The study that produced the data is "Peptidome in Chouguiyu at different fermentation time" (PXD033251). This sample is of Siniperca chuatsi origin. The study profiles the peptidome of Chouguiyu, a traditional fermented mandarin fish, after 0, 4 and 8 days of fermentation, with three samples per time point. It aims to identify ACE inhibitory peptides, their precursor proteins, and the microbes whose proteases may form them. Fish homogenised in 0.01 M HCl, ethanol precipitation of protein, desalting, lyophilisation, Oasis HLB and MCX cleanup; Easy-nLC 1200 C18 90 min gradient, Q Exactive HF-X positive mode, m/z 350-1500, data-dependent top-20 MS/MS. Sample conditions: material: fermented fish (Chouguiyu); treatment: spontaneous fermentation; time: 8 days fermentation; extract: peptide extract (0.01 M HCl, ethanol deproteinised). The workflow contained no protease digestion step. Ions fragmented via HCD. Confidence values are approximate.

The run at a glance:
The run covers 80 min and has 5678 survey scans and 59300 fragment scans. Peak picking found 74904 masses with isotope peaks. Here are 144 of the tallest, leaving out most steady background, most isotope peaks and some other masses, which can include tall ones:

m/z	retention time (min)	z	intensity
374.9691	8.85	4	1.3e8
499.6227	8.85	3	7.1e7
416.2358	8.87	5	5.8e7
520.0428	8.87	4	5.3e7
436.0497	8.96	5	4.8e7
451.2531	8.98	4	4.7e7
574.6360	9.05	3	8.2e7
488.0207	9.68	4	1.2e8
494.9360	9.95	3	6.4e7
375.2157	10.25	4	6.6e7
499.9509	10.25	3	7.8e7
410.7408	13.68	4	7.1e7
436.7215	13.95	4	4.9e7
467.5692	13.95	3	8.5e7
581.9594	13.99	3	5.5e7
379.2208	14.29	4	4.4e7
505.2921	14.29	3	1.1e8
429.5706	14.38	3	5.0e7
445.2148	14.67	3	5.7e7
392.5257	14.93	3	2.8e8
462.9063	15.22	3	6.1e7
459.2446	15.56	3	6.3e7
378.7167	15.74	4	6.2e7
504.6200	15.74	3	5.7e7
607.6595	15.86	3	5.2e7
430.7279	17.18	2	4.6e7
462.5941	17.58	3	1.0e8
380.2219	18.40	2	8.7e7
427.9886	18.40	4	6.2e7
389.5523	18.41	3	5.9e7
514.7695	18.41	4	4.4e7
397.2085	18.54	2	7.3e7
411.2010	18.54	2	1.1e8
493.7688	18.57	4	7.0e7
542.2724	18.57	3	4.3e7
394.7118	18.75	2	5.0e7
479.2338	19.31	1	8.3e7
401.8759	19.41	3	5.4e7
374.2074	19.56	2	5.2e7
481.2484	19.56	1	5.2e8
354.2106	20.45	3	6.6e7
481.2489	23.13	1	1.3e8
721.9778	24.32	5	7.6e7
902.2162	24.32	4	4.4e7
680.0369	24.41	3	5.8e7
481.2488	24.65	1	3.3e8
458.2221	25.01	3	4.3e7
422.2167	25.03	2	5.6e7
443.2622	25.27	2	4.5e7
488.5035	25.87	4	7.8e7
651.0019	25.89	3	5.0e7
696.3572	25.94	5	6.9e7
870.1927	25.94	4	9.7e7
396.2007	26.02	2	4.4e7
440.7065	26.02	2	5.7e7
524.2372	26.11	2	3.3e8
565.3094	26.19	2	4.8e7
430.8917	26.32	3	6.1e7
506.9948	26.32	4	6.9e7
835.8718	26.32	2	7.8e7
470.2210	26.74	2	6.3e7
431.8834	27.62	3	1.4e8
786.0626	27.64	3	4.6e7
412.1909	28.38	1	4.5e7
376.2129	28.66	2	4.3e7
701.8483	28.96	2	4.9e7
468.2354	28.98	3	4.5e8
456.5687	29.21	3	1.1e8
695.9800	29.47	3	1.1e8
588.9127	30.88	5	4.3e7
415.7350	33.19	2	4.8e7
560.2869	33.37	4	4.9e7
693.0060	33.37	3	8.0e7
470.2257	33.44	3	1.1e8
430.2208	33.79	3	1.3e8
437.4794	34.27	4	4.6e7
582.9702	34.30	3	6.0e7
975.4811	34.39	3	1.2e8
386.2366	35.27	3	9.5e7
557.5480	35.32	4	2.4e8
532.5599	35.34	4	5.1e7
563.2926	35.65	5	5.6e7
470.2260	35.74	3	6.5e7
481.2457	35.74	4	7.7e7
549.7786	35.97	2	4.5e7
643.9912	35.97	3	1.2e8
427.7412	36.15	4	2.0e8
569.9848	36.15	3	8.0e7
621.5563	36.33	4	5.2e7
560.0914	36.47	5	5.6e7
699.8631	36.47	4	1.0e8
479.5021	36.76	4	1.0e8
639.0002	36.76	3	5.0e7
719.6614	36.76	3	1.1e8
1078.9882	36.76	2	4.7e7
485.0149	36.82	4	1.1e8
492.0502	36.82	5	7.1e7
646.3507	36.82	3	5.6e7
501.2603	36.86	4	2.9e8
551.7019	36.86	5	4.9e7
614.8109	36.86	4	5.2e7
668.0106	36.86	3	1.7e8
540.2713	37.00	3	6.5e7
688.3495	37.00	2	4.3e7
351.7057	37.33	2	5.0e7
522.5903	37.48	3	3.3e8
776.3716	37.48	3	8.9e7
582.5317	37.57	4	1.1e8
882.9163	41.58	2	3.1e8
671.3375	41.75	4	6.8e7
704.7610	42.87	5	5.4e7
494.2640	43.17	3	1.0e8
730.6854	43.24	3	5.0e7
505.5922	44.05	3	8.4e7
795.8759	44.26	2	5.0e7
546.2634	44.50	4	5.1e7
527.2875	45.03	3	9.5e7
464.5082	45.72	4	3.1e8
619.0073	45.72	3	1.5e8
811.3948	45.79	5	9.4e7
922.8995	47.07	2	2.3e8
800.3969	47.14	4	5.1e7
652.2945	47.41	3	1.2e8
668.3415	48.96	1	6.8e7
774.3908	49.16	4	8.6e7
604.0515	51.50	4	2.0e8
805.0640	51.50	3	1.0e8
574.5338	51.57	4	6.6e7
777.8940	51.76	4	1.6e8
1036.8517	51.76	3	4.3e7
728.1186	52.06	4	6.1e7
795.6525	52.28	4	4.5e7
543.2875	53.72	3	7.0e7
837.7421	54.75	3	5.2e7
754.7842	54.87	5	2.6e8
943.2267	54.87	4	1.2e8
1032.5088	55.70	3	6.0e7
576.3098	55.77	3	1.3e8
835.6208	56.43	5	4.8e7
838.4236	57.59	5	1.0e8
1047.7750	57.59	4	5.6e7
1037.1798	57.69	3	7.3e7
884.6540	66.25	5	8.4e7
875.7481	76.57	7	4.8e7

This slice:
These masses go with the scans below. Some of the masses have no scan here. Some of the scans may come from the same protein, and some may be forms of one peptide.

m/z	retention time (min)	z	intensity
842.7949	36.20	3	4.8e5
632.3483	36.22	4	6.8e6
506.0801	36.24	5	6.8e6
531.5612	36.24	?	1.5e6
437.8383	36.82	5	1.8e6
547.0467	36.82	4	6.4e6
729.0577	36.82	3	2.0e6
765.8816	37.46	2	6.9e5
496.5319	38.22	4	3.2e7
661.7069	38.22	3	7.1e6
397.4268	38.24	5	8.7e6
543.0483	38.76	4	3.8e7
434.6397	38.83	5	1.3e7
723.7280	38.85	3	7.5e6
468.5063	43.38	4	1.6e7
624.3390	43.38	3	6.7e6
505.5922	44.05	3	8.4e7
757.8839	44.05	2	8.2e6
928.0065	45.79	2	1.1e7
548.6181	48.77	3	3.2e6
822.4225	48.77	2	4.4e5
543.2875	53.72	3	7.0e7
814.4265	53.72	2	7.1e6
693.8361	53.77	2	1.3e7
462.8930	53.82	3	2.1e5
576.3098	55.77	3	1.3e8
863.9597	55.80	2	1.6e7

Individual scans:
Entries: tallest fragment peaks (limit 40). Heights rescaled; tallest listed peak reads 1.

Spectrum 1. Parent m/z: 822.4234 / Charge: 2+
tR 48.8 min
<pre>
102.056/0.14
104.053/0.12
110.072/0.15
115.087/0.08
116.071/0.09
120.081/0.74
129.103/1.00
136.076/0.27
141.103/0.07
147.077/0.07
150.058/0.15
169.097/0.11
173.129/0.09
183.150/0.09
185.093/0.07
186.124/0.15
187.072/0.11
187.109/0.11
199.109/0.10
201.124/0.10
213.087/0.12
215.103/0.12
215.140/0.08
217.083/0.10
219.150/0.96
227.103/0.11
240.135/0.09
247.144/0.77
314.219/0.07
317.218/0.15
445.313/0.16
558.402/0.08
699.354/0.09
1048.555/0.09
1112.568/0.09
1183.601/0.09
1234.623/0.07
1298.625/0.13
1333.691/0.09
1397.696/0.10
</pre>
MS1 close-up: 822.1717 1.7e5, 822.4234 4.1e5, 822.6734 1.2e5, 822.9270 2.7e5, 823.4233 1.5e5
Ranking: {"FVVDADEM[+15.9949]YLKGKL": "almost certain, 99%"}
Protein: Fast skeletal muscle myosin heavy chain isoform 3 (G0YU50, Siniperca chuatsi)
Ions assigned: immonium E at 102.056, immonium M at 104.053, immonium F at 120.081, immonium Y at 136.076, int(KG) at 186.124, int(DA) at 187.072, int(VD-CO) at 187.109, int(VD) at 215.103, a2 at 219.150, b2 at 247.144, int(KGK) at 314.219, y3 at 317.218, y4 at 445.313, y5 at 558.402, y12 2+ at 699.354, y9 at 1112.568, y10 at 1183.601, y11-CH4SO at 1234.623, y11 at 1298.625, y12-CH4SO at 1333.691, y12 at 1397.696

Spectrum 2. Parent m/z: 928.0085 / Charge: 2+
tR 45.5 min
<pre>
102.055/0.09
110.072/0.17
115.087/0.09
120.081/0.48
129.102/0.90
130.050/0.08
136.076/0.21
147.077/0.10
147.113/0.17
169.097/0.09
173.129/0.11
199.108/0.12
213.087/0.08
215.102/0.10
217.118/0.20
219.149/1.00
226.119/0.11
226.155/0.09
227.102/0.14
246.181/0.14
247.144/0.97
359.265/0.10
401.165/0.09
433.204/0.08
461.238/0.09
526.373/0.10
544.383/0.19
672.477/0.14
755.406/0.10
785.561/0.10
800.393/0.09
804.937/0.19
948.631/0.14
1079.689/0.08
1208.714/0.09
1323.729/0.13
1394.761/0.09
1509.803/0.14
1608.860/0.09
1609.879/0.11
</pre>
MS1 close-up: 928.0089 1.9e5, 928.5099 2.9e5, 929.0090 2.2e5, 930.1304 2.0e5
Compared with scan 1, the neutral mass is about 211.17 Da heavier. Recurring here: that scan's b2. Moved by the same mass, divided by the ion's charge: scan 1's y9 to 1323.729 (y11 here), y10 to 1394.761 (y12 here), y11 to 1509.803 (y13 here), y12 to 1608.860 (y14 here), y12 2+ to 804.937 (y14 2+ here).
Ranking: {"FVVDADEMYLKGKLVK": "almost certain, 99%"}
Protein: Fast skeletal muscle myosin heavy chain isoform 3 (G0YU50, Siniperca chuatsi)
Ions assigned: immonium E at 102.055, immonium F at 120.081, y1-H2O at 129.102, immonium Y at 136.076, y1 at 147.113, int(VD) at 215.102, a2 at 219.149, y2 at 246.181, b2 at 247.144, y3 at 359.265, int(VDAD) at 401.165, b4 at 461.238, y5 at 544.383, y6 at 672.477, y13 2+ at 755.406, y7 at 785.561, y14 2+ at 804.937, y8 at 948.631, y10 at 1208.714, y11 at 1323.729, y12 at 1394.761, y13 at 1509.803, y14 at 1608.860

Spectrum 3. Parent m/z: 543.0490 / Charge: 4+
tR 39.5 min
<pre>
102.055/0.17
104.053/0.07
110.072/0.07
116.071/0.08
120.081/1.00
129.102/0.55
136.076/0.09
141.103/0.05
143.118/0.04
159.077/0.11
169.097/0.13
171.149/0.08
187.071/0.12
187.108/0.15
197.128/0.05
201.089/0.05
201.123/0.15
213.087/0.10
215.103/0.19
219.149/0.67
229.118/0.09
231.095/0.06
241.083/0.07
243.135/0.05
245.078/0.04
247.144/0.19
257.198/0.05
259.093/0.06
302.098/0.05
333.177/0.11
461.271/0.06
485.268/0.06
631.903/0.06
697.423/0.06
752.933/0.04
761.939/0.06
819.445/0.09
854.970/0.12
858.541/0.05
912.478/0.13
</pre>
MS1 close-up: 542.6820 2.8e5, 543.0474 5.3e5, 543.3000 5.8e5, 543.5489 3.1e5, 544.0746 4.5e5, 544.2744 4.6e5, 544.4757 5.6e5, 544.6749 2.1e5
Relative to scan 2, the neutral mass is about 314.16 Da heavier. Shared peaks include scan 2's b2. Shifted by that mass, divided by the ion's charge: that scan's y1 to 461.271 (y4 here), y5 to 858.541 (y8 here), y13 2+ to 912.478 (y16 2+ here).
Ranking: {"FVVDADEMYLKGKLVKKEG": "almost certain, 99%"}
Protein: Fast skeletal muscle myosin heavy chain isoform 3 (G0YU50, Siniperca chuatsi)
Ions assigned: immonium E at 102.055, immonium M at 104.053, immonium F at 120.081, immonium Y at 136.076, y2-H2O at 187.071, int(VD-CO) at 187.108, int(VD) at 215.103, a2 at 219.149, int(DE) at 245.078, b2 at 247.144, int(KK) at 257.198, int(DAD) at 302.098, y3 at 333.177, y4 at 461.271, y11 2+ at 631.903, y12 2+ at 697.423, y13-H2O 2+ at 752.933, y13 2+ at 761.939, y14 2+ at 819.445, y15 2+ at 854.970, y8 at 858.541, y16 2+ at 912.478

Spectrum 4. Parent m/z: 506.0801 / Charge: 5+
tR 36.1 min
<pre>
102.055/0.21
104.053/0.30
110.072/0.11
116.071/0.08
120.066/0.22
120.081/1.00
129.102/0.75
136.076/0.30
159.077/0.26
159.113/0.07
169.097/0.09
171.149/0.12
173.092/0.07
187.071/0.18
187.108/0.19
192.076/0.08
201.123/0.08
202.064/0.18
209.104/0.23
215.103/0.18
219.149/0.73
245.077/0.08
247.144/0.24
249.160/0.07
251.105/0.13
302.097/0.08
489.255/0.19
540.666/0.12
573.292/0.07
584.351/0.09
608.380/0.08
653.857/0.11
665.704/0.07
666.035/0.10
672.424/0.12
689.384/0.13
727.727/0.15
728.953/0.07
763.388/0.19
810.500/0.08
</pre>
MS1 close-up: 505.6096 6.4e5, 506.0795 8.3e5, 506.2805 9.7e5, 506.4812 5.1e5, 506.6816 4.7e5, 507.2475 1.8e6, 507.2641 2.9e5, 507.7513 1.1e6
Ranking: {"FVVDADEMYLKGKLVKKEGGKAT": "highly likely, 90%"}
Protein: Fast skeletal muscle myosin heavy chain isoform 3 (G0YU50, Siniperca chuatsi)
Ions assigned: y1-H2O at 102.055, immonium M at 104.053, y1 at 120.066, immonium F at 120.081, immonium Y at 136.076, int(DA-CO) at 159.077, y2-H2O at 173.092, int(DA) at 187.071, int(VD-CO) at 187.108, int(VD) at 215.103, a2 at 219.149, int(DE) at 245.077, b2 at 247.144, int(DAD) at 302.097, y15 3+ at 540.666, y16 3+ at 584.351, y12 2+ at 608.380, y18 3+ at 665.704, y18 3+ 13C at 666.035, y13 2+ at 672.424, y19 3+ at 689.384, y20 3+ at 727.727, y15 2+ at 810.500

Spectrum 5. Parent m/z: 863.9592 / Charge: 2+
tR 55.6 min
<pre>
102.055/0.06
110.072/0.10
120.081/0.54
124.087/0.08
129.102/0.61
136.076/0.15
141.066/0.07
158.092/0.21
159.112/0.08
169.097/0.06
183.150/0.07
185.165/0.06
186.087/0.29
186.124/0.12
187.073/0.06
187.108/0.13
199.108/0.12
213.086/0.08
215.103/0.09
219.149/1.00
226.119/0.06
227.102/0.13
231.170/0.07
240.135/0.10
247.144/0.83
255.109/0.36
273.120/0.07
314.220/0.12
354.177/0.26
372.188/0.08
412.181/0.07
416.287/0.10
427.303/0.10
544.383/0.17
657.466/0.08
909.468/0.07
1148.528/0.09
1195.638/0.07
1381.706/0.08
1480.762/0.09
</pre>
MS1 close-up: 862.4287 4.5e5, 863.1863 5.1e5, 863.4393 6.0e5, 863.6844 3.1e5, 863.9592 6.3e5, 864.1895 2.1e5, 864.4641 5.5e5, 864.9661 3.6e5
Compared with scan 2, the neutral mass is about 128.10 Da lighter. Recurring here: scan 2's b2. Moved by the same mass: scan 2's y3 to 231.170 (y2 here), y5 to 416.287 (y4 here), y6 to 544.383 (y5 here), y7 to 657.466 (y6 here), y11 to 1195.638 (y10 here).
Ranking: {"FVVDADEMYLKGKLV": "almost certain, 99%"}
Protein: Fast skeletal muscle myosin heavy chain isoform 3 (G0YU50, Siniperca chuatsi)
Ions assigned: immonium E at 102.055, immonium F at 120.081, immonium Y at 136.076, int(KG) at 186.124, int(DA) at 187.073, int(VD-CO) at 187.108, int(VD) at 215.103, a2 at 219.149, y2 at 231.170, b2 at 247.144, int(KGK) at 314.220, y4 at 416.287, int(LKGK) at 427.303, y5 at 544.383, y6 at 657.466, y10 at 1195.638, y12 at 1381.706, y13 at 1480.762

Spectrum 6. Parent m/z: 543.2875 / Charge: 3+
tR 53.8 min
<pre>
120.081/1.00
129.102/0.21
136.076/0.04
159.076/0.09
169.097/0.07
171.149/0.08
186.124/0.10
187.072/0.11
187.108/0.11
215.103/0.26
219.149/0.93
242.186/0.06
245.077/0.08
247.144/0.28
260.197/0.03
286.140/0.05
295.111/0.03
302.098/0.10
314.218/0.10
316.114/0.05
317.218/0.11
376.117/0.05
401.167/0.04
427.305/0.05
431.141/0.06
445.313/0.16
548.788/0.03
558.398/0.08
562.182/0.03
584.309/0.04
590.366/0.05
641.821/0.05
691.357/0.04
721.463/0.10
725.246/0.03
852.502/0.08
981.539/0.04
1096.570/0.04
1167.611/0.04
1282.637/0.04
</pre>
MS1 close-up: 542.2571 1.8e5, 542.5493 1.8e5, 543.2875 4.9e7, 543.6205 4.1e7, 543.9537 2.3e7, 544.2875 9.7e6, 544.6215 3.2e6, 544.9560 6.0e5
Against scan 1, the neutral mass is about 15.99 Da lighter. Shared peaks include that scan's b2, y3, y4 and y5. Shifted by that mass, divided by the ion's charge: that scan's y9 to 1096.570, y10 to 1167.611, y11 to 1282.637, y12 2+ to 691.357.
Ranking: {"FVVDADEMYLKGKL": "almost certain, 99%"}
Protein: Fast skeletal muscle myosin heavy chain isoform 3 (G0YU50, Siniperca chuatsi)
Ions assigned: immonium F at 120.081, immonium Y at 136.076, int(DA-CO) at 159.076, int(KG) at 186.124, int(DA) at 187.072, int(VD-CO) at 187.108, int(VD) at 215.103, a2 at 219.149, y2-H2O at 242.186, int(DE) at 245.077, b2 at 247.144, y2 at 260.197, int(VDA) at 286.140, int(MY) at 295.111, int(DAD) at 302.098, int(KGK) at 314.218, int(ADE) at 316.114, y3 at 317.218, int(DEM) at 376.117, int(VDAD) at 401.167, y4-H2O at 427.305, int(DADE) at 431.141, y4 at 445.313, y9 2+ at 548.788, y5 at 558.398, y10 2+ at 584.309, y11 2+ at 641.821, y12 2+ at 691.357, y6 at 721.463, y7 at 852.502, y8 at 981.539, y9 at 1096.570, y10 at 1167.611, y11 at 1282.637

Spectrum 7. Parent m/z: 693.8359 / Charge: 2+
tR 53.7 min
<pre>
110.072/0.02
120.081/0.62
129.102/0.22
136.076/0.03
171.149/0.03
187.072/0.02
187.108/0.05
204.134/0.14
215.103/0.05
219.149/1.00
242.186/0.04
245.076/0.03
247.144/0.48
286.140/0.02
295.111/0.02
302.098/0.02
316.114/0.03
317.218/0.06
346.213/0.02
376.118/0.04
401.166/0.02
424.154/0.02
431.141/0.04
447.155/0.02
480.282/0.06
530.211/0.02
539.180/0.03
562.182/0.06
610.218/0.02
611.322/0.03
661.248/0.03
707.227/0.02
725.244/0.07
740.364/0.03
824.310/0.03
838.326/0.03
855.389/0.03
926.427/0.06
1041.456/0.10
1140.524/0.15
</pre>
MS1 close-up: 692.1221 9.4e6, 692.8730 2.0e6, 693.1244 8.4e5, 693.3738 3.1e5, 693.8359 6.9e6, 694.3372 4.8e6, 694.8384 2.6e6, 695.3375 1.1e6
Against scan 6, this peptide measures about 241.18 Da lighter. Shared peaks include that scan's b2. Moved by the same mass: scan 6's y4 to 204.134 (y2 here), y5 to 317.218 (y3 here), y6 to 480.282 (y4 here), y7 to 611.322 (y5 here), y8 to 740.364 (y6 here).
Ranking: {"FVVDADEMYLKG": "almost certain, 99%"}
Protein: Fast skeletal muscle myosin heavy chain isoform 3 (G0YU50, Siniperca chuatsi)
Ions assigned: immonium F at 120.081, immonium Y at 136.076, int(DA) at 187.072, y2-NH3 at 187.108, y2 at 204.134, int(VD) at 215.103, a2 at 219.149, int(LK) at 242.186, int(DE) at 245.076, b2 at 247.144, int(VDA) at 286.140, int(MY) at 295.111, int(DAD) at 302.098, int(ADE) at 316.114, y3 at 317.218, b3 at 346.213, int(DEM) at 376.118, int(VDAD) at 401.166, int(EMY) at 424.154, int(DADE) at 431.141, int(ADEM) at 447.155, y4 at 480.282, int(DEMY) at 539.180, y5 at 611.322, y6 at 740.364, y7 at 855.389, y8 at 926.427, y9 at 1041.456, y10 at 1140.524

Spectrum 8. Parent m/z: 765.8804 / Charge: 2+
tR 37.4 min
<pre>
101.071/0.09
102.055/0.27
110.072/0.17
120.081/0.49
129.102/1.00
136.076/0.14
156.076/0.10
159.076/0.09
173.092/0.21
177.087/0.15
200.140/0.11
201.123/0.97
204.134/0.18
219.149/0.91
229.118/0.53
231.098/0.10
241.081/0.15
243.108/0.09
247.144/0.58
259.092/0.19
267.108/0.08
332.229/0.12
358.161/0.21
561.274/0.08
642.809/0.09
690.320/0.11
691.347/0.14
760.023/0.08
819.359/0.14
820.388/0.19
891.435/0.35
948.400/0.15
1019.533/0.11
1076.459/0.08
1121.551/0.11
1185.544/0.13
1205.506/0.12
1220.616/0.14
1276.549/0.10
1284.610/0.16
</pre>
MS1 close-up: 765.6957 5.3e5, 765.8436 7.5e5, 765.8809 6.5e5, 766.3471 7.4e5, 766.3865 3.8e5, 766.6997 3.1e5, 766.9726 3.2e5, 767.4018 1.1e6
Relative to scan 1, the neutral mass is about 113.09 Da lighter. The peaks in common include that scan's b2. Shifted by that mass, divided by the ion's charge: that scan's y3 to 204.134 (y2 here), y4 to 332.229 (y3 here), y11 to 1185.544 (y10 here), y12 to 1284.610 (y11 here), y12 2+ to 642.809 (y11 2+ here).
Ranking: {"FVVDADEM[+15.9949]YLKGK": "highly likely, 90%"}
Protein: Fast skeletal muscle myosin heavy chain isoform 3 (G0YU50, Siniperca chuatsi)
Ions assigned: immonium E at 102.055, immonium F at 120.081, y1-H2O at 129.102, immonium Y at 136.076, y2 at 204.134, a2 at 219.149, b2 at 247.144, y3 at 332.229, y11 2+ at 642.809, y10-CH4SO at 1121.551, y10 at 1185.544, y11-CH4SO at 1220.616, y11 at 1284.610
Apparently also in the isolation window: REQFEEEQEAKAELQRGMS (3+, m/z 765.70): b4 at 561.274, b5 at 690.320, b6 at 819.359, y8 at 891.435, b7 at 948.400, y9 at 1019.533, b8 at 1076.459, b9 at 1205.506, b10 at 1276.549

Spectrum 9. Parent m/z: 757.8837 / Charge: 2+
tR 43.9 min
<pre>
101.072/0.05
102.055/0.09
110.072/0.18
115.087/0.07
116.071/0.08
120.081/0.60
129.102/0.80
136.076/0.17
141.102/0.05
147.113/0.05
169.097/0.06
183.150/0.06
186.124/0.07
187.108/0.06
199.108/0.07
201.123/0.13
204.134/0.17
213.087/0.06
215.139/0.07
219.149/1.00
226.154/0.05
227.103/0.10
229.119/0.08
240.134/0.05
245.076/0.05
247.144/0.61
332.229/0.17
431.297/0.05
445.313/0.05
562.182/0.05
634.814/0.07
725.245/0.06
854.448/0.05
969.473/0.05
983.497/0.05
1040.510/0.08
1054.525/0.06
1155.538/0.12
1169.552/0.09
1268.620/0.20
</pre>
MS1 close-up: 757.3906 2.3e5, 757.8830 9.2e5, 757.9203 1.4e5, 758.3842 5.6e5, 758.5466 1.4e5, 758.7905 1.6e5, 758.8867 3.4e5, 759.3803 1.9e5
Compared with scan 8, this peptide measures about 15.99 Da lighter. Shared peaks include that scan's b2, y2 and y3. Shifted by that mass, divided by the ion's charge: scan 8's y10 to 1169.552, y11 to 1268.620, y11 2+ to 634.814.
Ranking: {"FVVDADEMYLKGK": "almost certain, 99%"}
Protein: Fast skeletal muscle myosin heavy chain isoform 3 (G0YU50, Siniperca chuatsi)
Ions assigned: immonium E at 102.055, immonium F at 120.081, y1-H2O at 129.102, immonium Y at 136.076, y1 at 147.113, y2-H2O at 186.124, y2-NH3 at 187.108, y2 at 204.134, a2 at 219.149, int(DE) at 245.076, b2 at 247.144, y3 at 332.229, y4 at 445.313, y11 2+ at 634.814, y9 at 1054.525, y10 at 1169.552, y11 at 1268.620

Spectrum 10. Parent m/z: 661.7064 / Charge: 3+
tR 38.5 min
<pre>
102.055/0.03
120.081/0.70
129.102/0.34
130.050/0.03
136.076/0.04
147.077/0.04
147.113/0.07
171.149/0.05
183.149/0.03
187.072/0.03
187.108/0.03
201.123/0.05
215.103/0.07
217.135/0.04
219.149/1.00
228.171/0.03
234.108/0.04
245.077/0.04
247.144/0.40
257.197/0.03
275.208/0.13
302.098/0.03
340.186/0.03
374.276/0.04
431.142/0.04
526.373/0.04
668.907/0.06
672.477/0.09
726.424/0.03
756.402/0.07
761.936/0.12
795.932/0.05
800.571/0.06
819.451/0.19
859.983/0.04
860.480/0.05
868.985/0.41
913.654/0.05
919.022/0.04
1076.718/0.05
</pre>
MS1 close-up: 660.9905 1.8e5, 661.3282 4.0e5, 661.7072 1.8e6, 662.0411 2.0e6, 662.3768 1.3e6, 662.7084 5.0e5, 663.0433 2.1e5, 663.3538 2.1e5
Relative to scan 2, the neutral mass is about 128.09 Da heavier. Recurring here: that scan's b2 and y1. Moved by the same mass: that scan's y2 to 374.276 (y3 here), y5 to 672.477 (y6 here), y6 to 800.571 (y7 here), y7 to 913.654 (y8 here), y8 to 1076.718 (y9 here).
Ranking: {"FVVDADEMYLKGKLVKK": "almost certain, 99%"}
Protein: Fast skeletal muscle myosin heavy chain isoform 3 (G0YU50, Siniperca chuatsi)
Ions assigned: immonium E at 102.055, immonium F at 120.081, y1-H2O at 129.102, immonium Y at 136.076, y1 at 147.113, int(DA) at 187.072, int(VD-CO) at 187.108, int(VD) at 215.103, a2 at 219.149, int(VK) at 228.171, int(DE) at 245.077, b2 at 247.144, y2-H2O at 257.197, y2 at 275.208, int(DAD) at 302.098, y3 at 374.276, int(DADE) at 431.142, y11 2+ at 668.907, y6 at 672.477, y12 2+ at 726.424, y13 2+ at 761.936, y7 at 800.571, y14 2+ at 819.451, y15-H2O 2+ at 859.983, y15-H2O 2+ 13C at 860.480, y15 2+ at 868.985, y8 at 913.654, y9 at 1076.718

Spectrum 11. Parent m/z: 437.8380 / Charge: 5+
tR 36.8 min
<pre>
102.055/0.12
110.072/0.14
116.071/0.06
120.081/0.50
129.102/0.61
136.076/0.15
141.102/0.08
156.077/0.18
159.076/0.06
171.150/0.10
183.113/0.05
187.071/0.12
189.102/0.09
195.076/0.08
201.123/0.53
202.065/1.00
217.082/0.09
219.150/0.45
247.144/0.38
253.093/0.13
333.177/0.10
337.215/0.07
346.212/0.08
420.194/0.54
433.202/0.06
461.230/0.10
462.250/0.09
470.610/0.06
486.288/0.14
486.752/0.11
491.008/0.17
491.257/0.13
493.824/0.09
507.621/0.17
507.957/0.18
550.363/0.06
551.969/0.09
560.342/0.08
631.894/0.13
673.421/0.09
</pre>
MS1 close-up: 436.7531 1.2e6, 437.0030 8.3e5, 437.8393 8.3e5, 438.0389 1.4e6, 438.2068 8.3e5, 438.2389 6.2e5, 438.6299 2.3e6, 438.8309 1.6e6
Compared with scan 3, the neutral mass is about 15.99 Da heavier. Shared peaks include that scan's b2, y3 and y11 2+.
Ranking: {"FVVDADEM[+15.9949]YLKGKLVKKEG": "almost certain, 99%"}
Protein: Fast skeletal muscle myosin heavy chain isoform 3 (G0YU50, Siniperca chuatsi)
Ions assigned: immonium E at 102.055, immonium F at 120.081, immonium Y at 136.076, y2-H2O at 187.071, a2 at 219.150, b2 at 247.144, y3 at 333.177, y6 2+ at 337.215, b3 at 346.212, y12 3+ at 470.610, y9 2+ at 493.824, y10 2+ at 550.363, y14 3+ at 551.969, y5 at 560.342, y11 2+ at 631.894, y6 at 673.421

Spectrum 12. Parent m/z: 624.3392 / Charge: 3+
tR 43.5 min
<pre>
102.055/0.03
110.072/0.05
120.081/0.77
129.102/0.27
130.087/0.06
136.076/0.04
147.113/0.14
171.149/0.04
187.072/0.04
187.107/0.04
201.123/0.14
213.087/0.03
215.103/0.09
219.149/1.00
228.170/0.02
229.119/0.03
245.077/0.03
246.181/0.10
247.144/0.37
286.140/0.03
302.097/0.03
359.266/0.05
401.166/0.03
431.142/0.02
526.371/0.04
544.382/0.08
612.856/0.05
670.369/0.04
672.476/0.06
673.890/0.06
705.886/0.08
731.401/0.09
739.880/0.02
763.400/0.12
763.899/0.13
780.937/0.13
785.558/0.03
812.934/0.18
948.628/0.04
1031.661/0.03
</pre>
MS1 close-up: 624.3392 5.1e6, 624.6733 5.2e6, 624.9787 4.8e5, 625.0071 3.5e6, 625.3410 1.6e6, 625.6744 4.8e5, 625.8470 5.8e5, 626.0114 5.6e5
Relative to scan 2, this peptide measures about 15.99 Da heavier. The peaks in common include that scan's b2, y1, y2, y3, y5, y6, y7 and y8. Moved by the same mass, divided by the ion's charge: that scan's y13 2+ to 763.400, y14 2+ to 812.934.
Ranking: {"FVVDADEM[+15.9949]YLKGKLVK": "almost certain, 99%"}
Protein: Fast skeletal muscle myosin heavy chain isoform 3 (G0YU50, Siniperca chuatsi)
Ions assigned: immonium E at 102.055, immonium F at 120.081, y1-H2O at 129.102, y1-NH3 at 130.087, immonium Y at 136.076, y1 at 147.113, int(DA) at 187.072, int(VD-CO) at 187.107, int(VD) at 215.103, a2 at 219.149, y2-H2O at 228.170, int(DE) at 245.077, y2 at 246.181, b2 at 247.144, int(VDA) at 286.140, int(DAD) at 302.097, y3 at 359.266, int(VDAD) at 401.166, int(DADE) at 431.142, y5 at 544.382, y10 2+ at 612.856, y11 2+ at 670.369, y6 at 672.476, y12-CH4SO 2+ at 673.890, y12 2+ at 705.886, y13-CH4SO 2+ at 731.401, y13 2+ at 763.400, y13 2+ 13C at 763.899, y14-CH4SO 2+ at 780.937, y7 at 785.558, y14 2+ at 812.934, y8 at 948.628, y9-CH4SO at 1031.661

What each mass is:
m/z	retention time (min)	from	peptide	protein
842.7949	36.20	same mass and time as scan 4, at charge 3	FVVDADEMYLKGKLVKKEGGKAT	Fast skeletal muscle myosin heavy chain isoform 3 (G0YU50)
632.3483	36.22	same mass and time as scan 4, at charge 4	FVVDADEMYLKGKLVKKEGGKAT	Fast skeletal muscle myosin heavy chain isoform 3 (G0YU50)
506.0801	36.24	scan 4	FVVDADEMYLKGKLVKKEGGKAT	Fast skeletal muscle myosin heavy chain isoform 3 (G0YU50)
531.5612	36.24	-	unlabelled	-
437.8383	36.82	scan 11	FVVDADEM[+15.9949]YLKGKLVKKEG	Fast skeletal muscle myosin heavy chain isoform 3 (G0YU50)
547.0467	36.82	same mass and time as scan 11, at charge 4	FVVDADEM[+15.9949]YLKGKLVKKEG	Fast skeletal muscle myosin heavy chain isoform 3 (G0YU50)
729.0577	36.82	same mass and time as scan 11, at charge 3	FVVDADEM[+15.9949]YLKGKLVKKEG	Fast skeletal muscle myosin heavy chain isoform 3 (G0YU50)
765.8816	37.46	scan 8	FVVDADEM[+15.9949]YLKGK	Fast skeletal muscle myosin heavy chain isoform 3 (G0YU50)
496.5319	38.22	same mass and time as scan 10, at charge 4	FVVDADEMYLKGKLVKK	Fast skeletal muscle myosin heavy chain isoform 3 (G0YU50)
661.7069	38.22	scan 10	FVVDADEMYLKGKLVKK	Fast skeletal muscle myosin heavy chain isoform 3 (G0YU50)
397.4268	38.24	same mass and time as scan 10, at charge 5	FVVDADEMYLKGKLVKK	Fast skeletal muscle myosin heavy chain isoform 3 (G0YU50)
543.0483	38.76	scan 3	FVVDADEMYLKGKLVKKEG	Fast skeletal muscle myosin heavy chain isoform 3 (G0YU50)
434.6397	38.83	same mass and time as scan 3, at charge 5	FVVDADEMYLKGKLVKKEG	Fast skeletal muscle myosin heavy chain isoform 3 (G0YU50)
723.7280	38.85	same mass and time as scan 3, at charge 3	FVVDADEMYLKGKLVKKEG	Fast skeletal muscle myosin heavy chain isoform 3 (G0YU50)
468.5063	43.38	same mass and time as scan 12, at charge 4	FVVDADEM[+15.9949]YLKGKLVK	Fast skeletal muscle myosin heavy chain isoform 3 (G0YU50)
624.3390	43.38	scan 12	FVVDADEM[+15.9949]YLKGKLVK	Fast skeletal muscle myosin heavy chain isoform 3 (G0YU50)
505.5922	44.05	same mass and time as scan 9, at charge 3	FVVDADEMYLKGK	Fast skeletal muscle myosin heavy chain isoform 3 (G0YU50)
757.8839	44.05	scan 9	FVVDADEMYLKGK	Fast skeletal muscle myosin heavy chain isoform 3 (G0YU50)
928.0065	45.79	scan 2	FVVDADEMYLKGKLVK	Fast skeletal muscle myosin heavy chain isoform 3 (G0YU50)
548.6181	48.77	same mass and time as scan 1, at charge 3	FVVDADEM[+15.9949]YLKGKL	Fast skeletal muscle myosin heavy chain isoform 3 (G0YU50)
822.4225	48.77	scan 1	FVVDADEM[+15.9949]YLKGKL	Fast skeletal muscle myosin heavy chain isoform 3 (G0YU50)
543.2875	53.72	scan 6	FVVDADEMYLKGKL	Fast skeletal muscle myosin heavy chain isoform 3 (G0YU50)
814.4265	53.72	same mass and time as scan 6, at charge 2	FVVDADEMYLKGKL	Fast skeletal muscle myosin heavy chain isoform 3 (G0YU50)
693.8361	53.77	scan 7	FVVDADEMYLKG	Fast skeletal muscle myosin heavy chain isoform 3 (G0YU50)
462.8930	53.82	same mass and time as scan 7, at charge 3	FVVDADEMYLKG	Fast skeletal muscle myosin heavy chain isoform 3 (G0YU50)
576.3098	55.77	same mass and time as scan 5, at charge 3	FVVDADEMYLKGKLV	Fast skeletal muscle myosin heavy chain isoform 3 (G0YU50)
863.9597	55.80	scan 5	FVVDADEMYLKGKLV	Fast skeletal muscle myosin heavy chain isoform 3 (G0YU50)

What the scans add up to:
- Scans 1, 2, 3, 4, 5, 6, 7, 8, 9, 10, 11 and 12: 8 peptides of Fast skeletal muscle myosin heavy chain isoform 3 (G0YU50, Siniperca chuatsi). These scans cover residues 39-61 of its 1937 residues.